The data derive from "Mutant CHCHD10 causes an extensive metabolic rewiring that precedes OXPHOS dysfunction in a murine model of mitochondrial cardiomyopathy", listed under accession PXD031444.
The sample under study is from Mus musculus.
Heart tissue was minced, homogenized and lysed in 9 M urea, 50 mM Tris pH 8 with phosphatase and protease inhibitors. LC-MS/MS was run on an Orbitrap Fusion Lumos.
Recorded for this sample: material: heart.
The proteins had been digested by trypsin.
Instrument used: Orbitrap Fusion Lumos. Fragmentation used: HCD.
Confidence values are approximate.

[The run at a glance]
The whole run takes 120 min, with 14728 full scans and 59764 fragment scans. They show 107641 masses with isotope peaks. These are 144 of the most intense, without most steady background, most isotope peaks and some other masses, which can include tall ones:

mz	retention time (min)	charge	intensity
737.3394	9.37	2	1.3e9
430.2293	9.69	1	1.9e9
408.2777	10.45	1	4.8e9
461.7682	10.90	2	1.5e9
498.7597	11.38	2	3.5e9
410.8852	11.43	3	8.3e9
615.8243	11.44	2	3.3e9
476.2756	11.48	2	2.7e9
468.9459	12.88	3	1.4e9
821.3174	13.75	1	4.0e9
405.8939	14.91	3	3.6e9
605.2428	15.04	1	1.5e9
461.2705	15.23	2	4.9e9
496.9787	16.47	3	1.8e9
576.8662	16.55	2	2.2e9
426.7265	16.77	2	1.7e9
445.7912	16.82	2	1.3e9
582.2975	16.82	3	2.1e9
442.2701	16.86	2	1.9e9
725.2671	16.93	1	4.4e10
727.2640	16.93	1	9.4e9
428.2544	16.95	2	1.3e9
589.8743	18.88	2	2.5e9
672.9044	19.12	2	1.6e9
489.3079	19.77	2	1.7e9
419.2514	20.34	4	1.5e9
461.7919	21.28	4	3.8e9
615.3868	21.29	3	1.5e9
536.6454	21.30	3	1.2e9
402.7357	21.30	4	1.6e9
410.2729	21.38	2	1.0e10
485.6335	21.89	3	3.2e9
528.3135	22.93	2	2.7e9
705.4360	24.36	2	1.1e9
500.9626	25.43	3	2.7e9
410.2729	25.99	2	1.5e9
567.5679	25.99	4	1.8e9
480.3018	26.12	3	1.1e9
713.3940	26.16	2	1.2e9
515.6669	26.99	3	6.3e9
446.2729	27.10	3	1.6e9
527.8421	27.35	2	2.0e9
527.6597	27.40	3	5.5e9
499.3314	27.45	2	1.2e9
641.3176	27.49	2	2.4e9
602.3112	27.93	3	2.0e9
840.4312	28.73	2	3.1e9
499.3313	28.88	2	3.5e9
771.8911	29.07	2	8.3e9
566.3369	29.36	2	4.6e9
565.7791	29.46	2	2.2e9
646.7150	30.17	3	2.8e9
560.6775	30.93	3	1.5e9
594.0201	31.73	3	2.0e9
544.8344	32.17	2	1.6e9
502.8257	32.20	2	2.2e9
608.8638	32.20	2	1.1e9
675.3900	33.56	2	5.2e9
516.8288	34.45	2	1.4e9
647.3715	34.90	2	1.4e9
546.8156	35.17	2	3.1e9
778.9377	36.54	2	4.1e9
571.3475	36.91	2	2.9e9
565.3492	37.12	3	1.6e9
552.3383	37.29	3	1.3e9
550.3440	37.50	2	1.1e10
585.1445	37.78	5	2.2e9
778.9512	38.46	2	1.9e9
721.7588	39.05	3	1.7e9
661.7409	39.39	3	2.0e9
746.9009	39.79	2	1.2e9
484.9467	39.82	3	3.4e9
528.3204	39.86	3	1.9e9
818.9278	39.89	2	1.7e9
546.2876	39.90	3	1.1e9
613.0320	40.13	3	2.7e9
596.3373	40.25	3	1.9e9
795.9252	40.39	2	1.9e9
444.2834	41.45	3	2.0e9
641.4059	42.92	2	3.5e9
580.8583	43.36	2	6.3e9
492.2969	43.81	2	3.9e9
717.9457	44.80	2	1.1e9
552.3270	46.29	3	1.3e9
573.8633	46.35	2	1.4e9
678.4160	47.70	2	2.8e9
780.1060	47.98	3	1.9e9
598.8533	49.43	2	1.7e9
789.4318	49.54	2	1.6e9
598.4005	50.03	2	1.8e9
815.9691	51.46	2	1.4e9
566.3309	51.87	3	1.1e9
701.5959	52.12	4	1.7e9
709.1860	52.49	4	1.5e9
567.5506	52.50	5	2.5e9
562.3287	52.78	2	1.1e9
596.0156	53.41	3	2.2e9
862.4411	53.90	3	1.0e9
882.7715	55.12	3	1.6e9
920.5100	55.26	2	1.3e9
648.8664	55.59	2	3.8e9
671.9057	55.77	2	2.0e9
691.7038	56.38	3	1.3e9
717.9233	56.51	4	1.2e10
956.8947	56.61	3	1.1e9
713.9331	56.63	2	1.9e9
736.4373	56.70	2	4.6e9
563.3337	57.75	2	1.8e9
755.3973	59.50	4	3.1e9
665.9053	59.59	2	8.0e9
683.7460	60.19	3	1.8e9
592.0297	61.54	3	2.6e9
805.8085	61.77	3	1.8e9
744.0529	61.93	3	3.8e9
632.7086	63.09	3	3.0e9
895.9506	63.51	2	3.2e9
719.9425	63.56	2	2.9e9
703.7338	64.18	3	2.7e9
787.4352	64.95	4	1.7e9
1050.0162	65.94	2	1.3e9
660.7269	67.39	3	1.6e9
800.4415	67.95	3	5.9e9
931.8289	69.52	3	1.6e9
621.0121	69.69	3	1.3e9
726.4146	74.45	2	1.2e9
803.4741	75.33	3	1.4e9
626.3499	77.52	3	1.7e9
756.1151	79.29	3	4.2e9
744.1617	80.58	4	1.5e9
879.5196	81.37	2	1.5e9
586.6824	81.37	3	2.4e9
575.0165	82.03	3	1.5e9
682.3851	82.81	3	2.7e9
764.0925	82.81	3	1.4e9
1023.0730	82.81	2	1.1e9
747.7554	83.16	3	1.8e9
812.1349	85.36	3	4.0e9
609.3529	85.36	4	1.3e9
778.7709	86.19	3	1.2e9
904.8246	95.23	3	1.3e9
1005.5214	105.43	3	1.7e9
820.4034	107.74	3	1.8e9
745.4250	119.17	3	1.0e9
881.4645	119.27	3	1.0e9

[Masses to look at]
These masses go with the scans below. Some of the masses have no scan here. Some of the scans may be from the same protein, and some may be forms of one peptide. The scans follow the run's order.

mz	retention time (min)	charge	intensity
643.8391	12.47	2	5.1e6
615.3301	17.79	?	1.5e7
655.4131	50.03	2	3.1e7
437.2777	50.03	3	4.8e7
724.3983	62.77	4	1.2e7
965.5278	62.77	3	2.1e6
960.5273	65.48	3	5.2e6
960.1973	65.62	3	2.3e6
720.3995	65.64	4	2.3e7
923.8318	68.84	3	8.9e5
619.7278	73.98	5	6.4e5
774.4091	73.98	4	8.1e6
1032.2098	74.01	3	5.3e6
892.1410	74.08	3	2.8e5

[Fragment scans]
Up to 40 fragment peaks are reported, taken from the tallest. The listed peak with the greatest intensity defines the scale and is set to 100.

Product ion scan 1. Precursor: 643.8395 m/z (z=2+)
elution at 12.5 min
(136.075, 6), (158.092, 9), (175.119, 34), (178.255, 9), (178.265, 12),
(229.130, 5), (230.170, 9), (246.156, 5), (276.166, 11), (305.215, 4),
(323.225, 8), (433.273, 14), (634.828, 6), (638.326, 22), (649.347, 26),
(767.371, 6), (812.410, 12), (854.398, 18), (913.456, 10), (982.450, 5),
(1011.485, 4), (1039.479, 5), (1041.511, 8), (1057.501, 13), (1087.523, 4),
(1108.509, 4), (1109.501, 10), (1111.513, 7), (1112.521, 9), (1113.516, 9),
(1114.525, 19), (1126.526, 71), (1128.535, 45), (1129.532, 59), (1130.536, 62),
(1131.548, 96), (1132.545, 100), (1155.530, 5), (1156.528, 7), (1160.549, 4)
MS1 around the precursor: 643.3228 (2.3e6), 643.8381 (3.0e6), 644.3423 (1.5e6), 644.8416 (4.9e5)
Identified fragments: immonium Y = 136.075 | y(1)-NH3 = 158.092 | y(1) = 175.119 | y(2)-NH3 = 229.130 | y(2) = 246.156 | whole tag = 305.215 | b(1) = 433.273 | prec-H2O(2+) = 634.828 | y(5) = 638.326 | b(3) = 649.347 | y(6) = 767.371 | b(4) = 812.410 | y(7) = 854.398 | b(5) = 913.456 | b(6) = 1041.511
Peptide candidates:
1. (+304.21)-QSEYTQAR 99%

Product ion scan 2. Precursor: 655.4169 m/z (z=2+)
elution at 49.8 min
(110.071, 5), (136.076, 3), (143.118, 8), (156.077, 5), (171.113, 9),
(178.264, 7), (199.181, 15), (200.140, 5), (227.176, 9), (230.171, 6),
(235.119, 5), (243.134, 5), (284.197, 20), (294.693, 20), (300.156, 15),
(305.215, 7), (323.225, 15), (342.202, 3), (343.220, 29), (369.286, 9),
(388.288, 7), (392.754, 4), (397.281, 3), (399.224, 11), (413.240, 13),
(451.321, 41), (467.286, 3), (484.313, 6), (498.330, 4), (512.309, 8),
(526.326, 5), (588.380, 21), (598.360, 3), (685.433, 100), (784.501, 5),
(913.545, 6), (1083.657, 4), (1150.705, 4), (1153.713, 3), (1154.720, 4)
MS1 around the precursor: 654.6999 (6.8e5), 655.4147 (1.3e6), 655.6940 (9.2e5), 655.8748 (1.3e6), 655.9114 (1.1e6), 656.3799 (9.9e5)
Identified fragments: immonium H = 110.071 | int. IG-CO = 143.118 | int. IG = 171.113 | a(2) = 199.181 | b(2) = 227.176 | int. PH = 235.119 | int. IE = 243.134 | b(3) = 284.197 | int. GIE = 300.156 | whole tag = 305.215 | int. IEV = 342.202 | a(4) = 369.286 | y(4)(2+) = 392.754 | b(4) = 397.281 | int. GIEV = 399.224 | int. IGIE = 413.240 | y(1) = 451.321 | a(5) = 498.330 | b(5) = 526.326 | y(2) = 588.380 | y(3) = 685.433 | y(4) = 784.501 | y(5) = 913.545 | y(7) = 1083.657
Peptide candidates:
1. LIGIEVPHK(+304.21) 90%

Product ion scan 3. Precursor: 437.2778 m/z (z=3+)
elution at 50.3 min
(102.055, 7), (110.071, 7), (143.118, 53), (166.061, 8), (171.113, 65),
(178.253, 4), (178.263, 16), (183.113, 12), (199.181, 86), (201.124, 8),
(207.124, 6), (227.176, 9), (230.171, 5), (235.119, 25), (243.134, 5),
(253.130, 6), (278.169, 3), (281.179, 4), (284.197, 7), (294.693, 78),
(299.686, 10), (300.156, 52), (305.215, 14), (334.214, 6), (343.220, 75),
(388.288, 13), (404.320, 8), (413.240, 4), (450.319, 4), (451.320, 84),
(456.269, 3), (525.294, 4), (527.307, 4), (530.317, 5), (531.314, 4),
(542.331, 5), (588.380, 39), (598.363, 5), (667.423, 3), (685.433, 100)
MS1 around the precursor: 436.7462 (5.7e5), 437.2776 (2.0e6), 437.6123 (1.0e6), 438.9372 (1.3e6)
Same neutral mass as scan 2, at another charge and at about the same time. Shared peaks include that scan's b(2), b(3), y(1), y(2) and y(3).
Identified fragments: immonium E = 102.055 | immonium H = 110.071 | int. IG-CO = 143.118 | int. IG = 171.113 | a(2) = 199.181 | int. PH-CO = 207.124 | b(2) = 227.176 | int. PH = 235.119 | int. IE = 243.134 | b(3) = 284.197 | y(2)(2+) = 294.693 | int. GIE = 300.156 | whole tag = 305.215 | y(3)(2+) = 343.220 | int. IGIE = 413.240 | y(1) = 451.320 | y(7)(2+) = 542.331 | y(2) = 588.380 | y(3)-H2O = 667.423 | y(3) = 685.433
Peptide candidates:
1. LIGIEVPHK(+304.21) 95%

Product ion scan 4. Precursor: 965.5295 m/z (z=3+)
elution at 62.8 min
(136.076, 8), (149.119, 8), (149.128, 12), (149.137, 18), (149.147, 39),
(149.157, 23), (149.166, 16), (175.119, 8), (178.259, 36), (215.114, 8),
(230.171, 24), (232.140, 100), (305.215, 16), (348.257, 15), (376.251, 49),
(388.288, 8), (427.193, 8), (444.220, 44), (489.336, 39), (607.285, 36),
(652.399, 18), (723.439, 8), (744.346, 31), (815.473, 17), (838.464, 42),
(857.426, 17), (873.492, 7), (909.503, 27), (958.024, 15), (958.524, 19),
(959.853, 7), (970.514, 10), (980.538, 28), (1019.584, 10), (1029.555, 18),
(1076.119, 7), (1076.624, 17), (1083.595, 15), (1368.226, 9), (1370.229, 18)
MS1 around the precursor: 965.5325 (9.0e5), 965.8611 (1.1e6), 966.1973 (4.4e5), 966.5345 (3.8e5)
Identified fragments: immonium Y = 136.076 | y(1) = 175.119 | y(2)-NH3 = 215.114 | y(2) = 232.140 | whole tag = 305.215 | a(1) = 348.257 | b(1) = 376.251 | y(4)-NH3 = 427.193 | y(4) = 444.220 | b(2) = 489.336 | y(5) = 607.285 | b(3) = 652.399 | b(4) = 723.439 | y(6) = 744.346 | y(11)(2+) = 815.473 | b(5) = 838.464 | y(7) = 857.426 | b(6) = 909.503 | y(14)(2+) = 958.024 | y(14)(2+)+i = 958.524 | prec-NH3(3+) = 959.853 | y(8) = 970.514 | b(7) = 980.538 | b(14)(2+) = 1019.584 | b(15)(2+) = 1076.119 | b(15)(2+)+i = 1076.624 | y(9) = 1083.595
Peptide candidates:
1. (+304.21)-ALYADAAP(+15.99)GDK(+304.21)NLLLHYPDGR 70%

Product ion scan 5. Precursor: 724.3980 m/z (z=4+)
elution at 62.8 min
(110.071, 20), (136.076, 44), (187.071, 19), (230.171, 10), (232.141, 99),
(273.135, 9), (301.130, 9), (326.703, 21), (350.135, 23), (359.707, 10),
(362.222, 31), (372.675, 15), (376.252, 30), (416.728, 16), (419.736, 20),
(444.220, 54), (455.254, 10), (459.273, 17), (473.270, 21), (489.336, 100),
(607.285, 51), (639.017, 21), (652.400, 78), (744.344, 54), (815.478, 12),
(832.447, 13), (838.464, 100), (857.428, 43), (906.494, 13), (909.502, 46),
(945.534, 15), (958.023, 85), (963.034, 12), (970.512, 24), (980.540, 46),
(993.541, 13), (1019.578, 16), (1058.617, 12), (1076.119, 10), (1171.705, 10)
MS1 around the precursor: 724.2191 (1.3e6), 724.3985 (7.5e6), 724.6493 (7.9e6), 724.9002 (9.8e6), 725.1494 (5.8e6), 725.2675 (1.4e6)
Identified fragments: immonium H = 110.071 | immonium Y = 136.076 | int. AD = 187.071 | y(2) = 232.141 | int. HY-CO = 273.135 | int. HY = 301.130 | int. YAD = 350.135 | y(6)(2+) = 372.675 | b(1) = 376.252 | y(4) = 444.220 | b(2) = 489.336 | y(5) = 607.285 | y(14)(3+) = 639.017 | b(3) = 652.400 | y(6) = 744.344 | y(11)(2+) = 815.478 | int. P(+15.99)GDK(+304.21)N = 832.447 | b(5) = 838.464 | y(7) = 857.428 | b(12)(2+) = 906.494 | b(6) = 909.502 | int. P(+15.99)GDK(+304.21)NL = 945.534 | y(14)(2+) = 958.023 | b(13)(2+) = 963.034 | y(8) = 970.512 | b(7) = 980.540 | y(15)(2+) = 993.541 | b(14)(2+) = 1019.578 | b(15)(2+) = 1076.119
Peptide candidates:
1. (+304.21)-ALYADAAP(+15.99)GDK(+304.21)NLLLHYPDGR 70%

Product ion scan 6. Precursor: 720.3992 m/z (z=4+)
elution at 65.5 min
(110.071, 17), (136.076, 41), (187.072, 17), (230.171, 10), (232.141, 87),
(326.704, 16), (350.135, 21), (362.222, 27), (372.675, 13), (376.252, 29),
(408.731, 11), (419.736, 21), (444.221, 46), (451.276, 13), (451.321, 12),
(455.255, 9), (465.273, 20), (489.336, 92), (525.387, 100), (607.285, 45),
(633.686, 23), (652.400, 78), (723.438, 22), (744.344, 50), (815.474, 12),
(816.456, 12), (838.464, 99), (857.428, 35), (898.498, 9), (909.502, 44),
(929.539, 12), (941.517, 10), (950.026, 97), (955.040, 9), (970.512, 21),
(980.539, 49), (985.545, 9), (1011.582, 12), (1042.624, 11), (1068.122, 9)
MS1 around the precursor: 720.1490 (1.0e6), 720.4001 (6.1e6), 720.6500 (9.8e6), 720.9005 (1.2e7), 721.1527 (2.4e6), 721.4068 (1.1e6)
Identified fragments: immonium H = 110.071 | immonium Y = 136.076 | int. AD = 187.072 | y(2) = 232.141 | int. YAD = 350.135 | y(6)(2+) = 372.675 | b(1) = 376.252 | y(4) = 444.221 | b(2) = 489.336 | y(5) = 607.285 | y(14)(3+) = 633.686 | b(3) = 652.400 | b(4) = 723.438 | y(6) = 744.344 | y(11)(2+) = 815.474 | int. PGDK(+304.21)N = 816.456 | b(5) = 838.464 | y(7) = 857.428 | b(12)(2+) = 898.498 | b(6) = 909.502 | int. PGDK(+304.21)NL = 929.539 | y(14)-NH3(2+) = 941.517 | y(14)(2+) = 950.026 | b(13)(2+) = 955.040 | y(8) = 970.512 | b(7) = 980.539 | y(15)(2+) = 985.545 | b(14)(2+) = 1011.582 | b(15)(2+) = 1068.122
Peptide candidates:
1. (+304.21)-ALYADAAPGDK(+304.21)NLLLHYPDGR 99%

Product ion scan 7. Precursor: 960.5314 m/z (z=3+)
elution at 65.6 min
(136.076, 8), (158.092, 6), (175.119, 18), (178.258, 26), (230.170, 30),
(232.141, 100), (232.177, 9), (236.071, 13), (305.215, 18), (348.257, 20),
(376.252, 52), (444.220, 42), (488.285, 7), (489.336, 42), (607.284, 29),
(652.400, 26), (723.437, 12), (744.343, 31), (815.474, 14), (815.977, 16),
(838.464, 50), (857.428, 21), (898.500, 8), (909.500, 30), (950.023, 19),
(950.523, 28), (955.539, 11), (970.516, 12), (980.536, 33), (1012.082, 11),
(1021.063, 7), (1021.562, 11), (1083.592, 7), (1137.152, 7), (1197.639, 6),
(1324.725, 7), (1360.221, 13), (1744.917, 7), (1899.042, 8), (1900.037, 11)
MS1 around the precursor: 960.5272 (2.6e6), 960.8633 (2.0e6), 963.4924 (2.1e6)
Identified fragments: immonium Y = 136.076 | y(1)-NH3 = 158.092 | y(1) = 175.119 | y(2) = 232.141 | whole tag = 305.215 | a(1) = 348.257 | b(1) = 376.252 | y(4) = 444.220 | b(2) = 489.336 | y(5) = 607.284 | b(3) = 652.400 | b(4) = 723.437 | y(6) = 744.343 | y(11)(2+) = 815.474 | y(11)(2+)+i = 815.977 | b(5) = 838.464 | y(7) = 857.428 | b(12)(2+) = 898.500 | b(6) = 909.500 | y(14)(2+) = 950.023 | y(14)(2+)+i = 950.523 | y(8) = 970.516 | b(7) = 980.536 | y(16)(2+) = 1021.063 | y(16)(2+)+i = 1021.562 | y(9) = 1083.592 | y(10) = 1197.639 | y(14) = 1899.042 | y(14)+i = 1900.037
Peptide candidates:
1. (+304.21)-ALYADAAPGDK(+304.21)NLLLHYPDGR at M+1 99%

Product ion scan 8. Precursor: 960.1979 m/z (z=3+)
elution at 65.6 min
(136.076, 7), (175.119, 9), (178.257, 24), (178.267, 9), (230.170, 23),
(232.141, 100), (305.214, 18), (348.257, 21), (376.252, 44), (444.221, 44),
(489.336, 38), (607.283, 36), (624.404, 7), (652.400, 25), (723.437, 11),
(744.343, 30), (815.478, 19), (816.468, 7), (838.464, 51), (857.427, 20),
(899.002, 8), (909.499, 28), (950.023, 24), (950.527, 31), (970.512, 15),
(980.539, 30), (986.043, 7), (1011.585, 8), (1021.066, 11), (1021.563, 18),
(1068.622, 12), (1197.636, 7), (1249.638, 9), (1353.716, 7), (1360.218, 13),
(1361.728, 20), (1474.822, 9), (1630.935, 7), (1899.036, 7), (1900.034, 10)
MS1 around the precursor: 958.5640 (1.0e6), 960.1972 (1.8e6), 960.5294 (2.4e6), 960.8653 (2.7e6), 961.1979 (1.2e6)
Same neutral mass as scan 6, at another charge and at about the same time. Shared peaks include that scan's y(2), y(4), y(5), y(6), y(7), y(8), y(11)(2+) and y(14)(2+).
Identified fragments: immonium Y = 136.076 | y(1) = 175.119 | y(2) = 232.141 | whole tag = 305.214 | a(1) = 348.257 | b(1) = 376.252 | y(4) = 444.221 | b(2) = 489.336 | y(5) = 607.283 | a(3) = 624.404 | b(3) = 652.400 | b(4) = 723.437 | y(6) = 744.343 | y(11)(2+) = 815.478 | b(5) = 838.464 | y(7) = 857.427 | b(6) = 909.499 | y(14)(2+) = 950.023 | y(14)(2+)+i = 950.527 | y(8) = 970.512 | b(7) = 980.539 | b(14)(2+) = 1011.585 | y(16)(2+) = 1021.066 | y(16)(2+)+i = 1021.563 | y(10) = 1197.636 | b(10) = 1249.638 | y(14) = 1899.036 | y(14)+i = 1900.034
Peptide candidates:
1. (+304.21)-ALYADAAPGDK(+304.21)NLLLHYPDGR 99%

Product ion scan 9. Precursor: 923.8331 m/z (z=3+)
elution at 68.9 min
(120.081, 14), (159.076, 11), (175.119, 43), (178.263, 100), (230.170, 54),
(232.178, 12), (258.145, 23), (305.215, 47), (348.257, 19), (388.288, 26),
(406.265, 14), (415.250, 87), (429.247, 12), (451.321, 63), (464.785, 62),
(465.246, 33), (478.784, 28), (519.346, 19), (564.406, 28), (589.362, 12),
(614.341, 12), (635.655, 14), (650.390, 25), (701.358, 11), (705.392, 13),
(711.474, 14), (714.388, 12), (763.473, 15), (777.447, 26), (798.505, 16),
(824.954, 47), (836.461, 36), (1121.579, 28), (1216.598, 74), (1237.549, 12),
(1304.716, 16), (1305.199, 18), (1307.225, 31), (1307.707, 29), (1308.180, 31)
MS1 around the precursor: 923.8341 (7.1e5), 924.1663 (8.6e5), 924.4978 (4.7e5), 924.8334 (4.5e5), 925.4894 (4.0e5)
Identified fragments: y(1) = 175.119 | int. SAV = 258.145 | whole tag = 305.215 | b(1) = 406.265 | b(2) = 519.346 | b(3) = 650.390 | b(4) = 763.473 | b(8)(2+) = 777.447 | y(12)(2+) = 824.954 | y(7) = 836.461 | b(7) = 1121.579 | y(11) = 1216.598
Peptide candidates:
1. (+304.21)-TLMLNEDK(+304.21)PAD(-18.01)DYSAVLQR 20%
2. (+304.21)-TLMLNEDK(+304.21)PADD(-18.01)YSAVLQR 20%

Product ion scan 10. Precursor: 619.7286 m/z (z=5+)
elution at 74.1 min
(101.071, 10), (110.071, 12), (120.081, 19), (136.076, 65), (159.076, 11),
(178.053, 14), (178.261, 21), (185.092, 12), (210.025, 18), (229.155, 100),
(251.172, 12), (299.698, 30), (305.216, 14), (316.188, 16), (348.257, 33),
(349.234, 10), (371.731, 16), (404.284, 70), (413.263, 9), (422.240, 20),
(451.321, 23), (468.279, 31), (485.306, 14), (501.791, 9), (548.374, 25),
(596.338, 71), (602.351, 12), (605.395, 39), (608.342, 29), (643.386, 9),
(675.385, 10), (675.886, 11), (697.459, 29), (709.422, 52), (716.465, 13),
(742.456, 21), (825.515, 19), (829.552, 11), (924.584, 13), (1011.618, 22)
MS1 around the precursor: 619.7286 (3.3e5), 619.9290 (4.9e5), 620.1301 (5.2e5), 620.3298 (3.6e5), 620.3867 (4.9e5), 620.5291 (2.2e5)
Identified fragments: immonium Q = 101.071 | immonium H = 110.071 | immonium F = 120.081 | immonium Y = 136.076 | int. TG = 159.076 | whole tag = 305.216 | y(4)(2+) = 371.731 | y(1) = 451.321 | b(1) = 468.279 | y(6)(2+) = 501.791 | y(2) = 548.374 | b(2) = 596.338 | y(3) = 605.395 | y(9)-CH4SO(2+) = 643.386 | y(9)(2+) = 675.385 | y(9)(2+)+i = 675.886 | b(3) = 709.422 | y(4) = 742.456
Peptide candidates:
1. (+304.21)-YQLYTGAEPTTSEFTVLM(+15.99)HGPK(+304.21) 90%

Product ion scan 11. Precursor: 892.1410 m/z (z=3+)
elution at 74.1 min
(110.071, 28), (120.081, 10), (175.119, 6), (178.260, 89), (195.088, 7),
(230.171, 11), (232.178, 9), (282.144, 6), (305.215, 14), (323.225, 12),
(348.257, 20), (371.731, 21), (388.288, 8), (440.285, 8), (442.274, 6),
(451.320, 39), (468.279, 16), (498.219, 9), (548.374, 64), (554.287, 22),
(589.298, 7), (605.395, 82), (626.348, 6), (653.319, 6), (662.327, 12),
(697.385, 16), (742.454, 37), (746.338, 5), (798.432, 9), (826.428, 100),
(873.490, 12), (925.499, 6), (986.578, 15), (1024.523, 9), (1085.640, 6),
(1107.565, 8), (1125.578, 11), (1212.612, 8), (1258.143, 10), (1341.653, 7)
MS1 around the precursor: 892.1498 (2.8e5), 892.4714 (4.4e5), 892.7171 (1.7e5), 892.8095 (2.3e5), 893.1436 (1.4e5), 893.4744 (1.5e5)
Compared with scan 10, this peptide measures about 420.21 Da lighter. The peaks in common include that scan's b(1), y(1), y(2), y(3), y(4) and y(4)(2+).
Identified fragments: immonium H = 110.071 | immonium F = 120.081 | int. HG = 195.088 | whole tag = 305.215 | y(4)(2+) = 371.731 | a(1) = 440.285 | y(1) = 451.320 | b(1) = 468.279 | y(2) = 548.374 | y(3) = 605.395 | b(3) = 626.348 | b(4) = 697.385 | y(4) = 742.454 | a(5) = 798.432 | b(5) = 826.428 | y(5) = 873.490 | y(6) = 986.578 | b(7) = 1024.523 | y(7) = 1085.640 | b(8)-H2O = 1107.565 | b(8) = 1125.578 | b(9) = 1212.612 | b(10) = 1341.653
Peptide candidates:
1. (+304.21)-YTGAEPTTSEFTVLMHGPK(+304.21) 99%

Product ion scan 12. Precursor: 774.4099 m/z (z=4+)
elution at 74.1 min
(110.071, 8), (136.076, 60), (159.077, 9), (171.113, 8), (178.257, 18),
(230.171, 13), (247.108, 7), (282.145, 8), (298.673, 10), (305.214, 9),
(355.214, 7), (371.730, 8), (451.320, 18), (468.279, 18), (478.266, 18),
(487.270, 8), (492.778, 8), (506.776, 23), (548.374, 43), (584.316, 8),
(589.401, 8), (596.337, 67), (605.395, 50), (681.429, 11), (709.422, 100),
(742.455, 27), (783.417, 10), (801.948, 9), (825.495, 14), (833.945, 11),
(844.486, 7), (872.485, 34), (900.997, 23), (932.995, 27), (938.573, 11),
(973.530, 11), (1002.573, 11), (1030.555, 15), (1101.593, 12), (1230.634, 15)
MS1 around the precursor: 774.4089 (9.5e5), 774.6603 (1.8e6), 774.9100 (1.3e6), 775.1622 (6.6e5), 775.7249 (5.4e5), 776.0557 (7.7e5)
Same neutral mass as scan 10, at another charge and at about the same time. Recurring here: scan 10's b(1), b(2), b(3), y(1), y(2), y(3), y(4) and y(4)(2+).
Identified fragments: immonium H = 110.071 | immonium Y = 136.076 | int. TG = 159.077 | whole tag = 305.214 | y(4)(2+) = 371.730 | y(1) = 451.320 | b(1) = 468.279 | y(2) = 548.374 | b(2) = 596.337 | y(3) = 605.395 | a(3) = 681.429 | b(3) = 709.422 | y(4) = 742.455 | y(11)(2+) = 783.417 | y(12)-CH4SO(2+) = 801.948 | y(5)-CH4SO = 825.495 | y(12)(2+) = 833.945 | a(4) = 844.486 | b(4) = 872.485 | y(14)-CH4SO(2+) = 900.997 | y(14)(2+) = 932.995 | y(6)-CH4SO = 938.573 | b(5) = 973.530 | y(6) = 1002.573 | b(6) = 1030.555 | b(7) = 1101.593 | b(8) = 1230.634
Peptide candidates:
1. (+304.21)-YQLYTGAEPTTSEFTVLM(+15.99)HGPK(+304.21) 99%

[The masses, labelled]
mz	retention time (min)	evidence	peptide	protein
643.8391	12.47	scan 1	(+304.21)-QSEYTQAR	Srl
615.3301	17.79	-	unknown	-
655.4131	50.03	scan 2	LIGIEVPHK(+304.21)	Srl (or a close relative)
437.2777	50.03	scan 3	LIGIEVPHK(+304.21)	Srl (or a close relative)
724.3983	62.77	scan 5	(+304.21)-ALYADAAP(+15.99)GDK(+304.21)NLLLHYPDGR (uncertain)	Srl, if the peptide is right
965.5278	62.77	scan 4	(+304.21)-ALYADAAP(+15.99)GDK(+304.21)NLLLHYPDGR (uncertain)	Srl, if the peptide is right
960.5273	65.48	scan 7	(+304.21)-ALYADAAPGDK(+304.21)NLLLHYPDGR at M+1	Srl
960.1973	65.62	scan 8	(+304.21)-ALYADAAPGDK(+304.21)NLLLHYPDGR	Srl
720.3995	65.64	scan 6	(+304.21)-ALYADAAPGDK(+304.21)NLLLHYPDGR	Srl
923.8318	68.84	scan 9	(+304.21)-TLMLNEDK(+304.21)PAD(-18.01)DYSAVLQR (only a guess)	Srl (or a close relative), if the peptide is right
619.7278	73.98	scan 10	(+304.21)-YQLYTGAEPTTSEFTVLM(+15.99)HGPK(+304.21)	Srl (or a close relative)
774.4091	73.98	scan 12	(+304.21)-YQLYTGAEPTTSEFTVLM(+15.99)HGPK(+304.21)	Srl (or a close relative)
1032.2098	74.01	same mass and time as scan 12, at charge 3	(+304.21)-YQLYTGAEPTTSEFTVLM(+15.99)HGPK(+304.21)	Srl (or a close relative)
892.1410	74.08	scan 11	(+304.21)-YTGAEPTTSEFTVLMHGPK(+304.21)	Srl (or a close relative)

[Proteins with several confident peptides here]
- Scans 1, 2, 3, 6, 7, 8, 10, 11 and 12: 5 peptides of Isoform 2 of Sarcalumenin (Srl, Q7TQ48-1). These scans cover residues 54-74, 329-336, 558-579 and 610-618 of its 910 residues. 3 of the peptides could also come from a close relative. Scans 4, 5 and 9 may belong here too.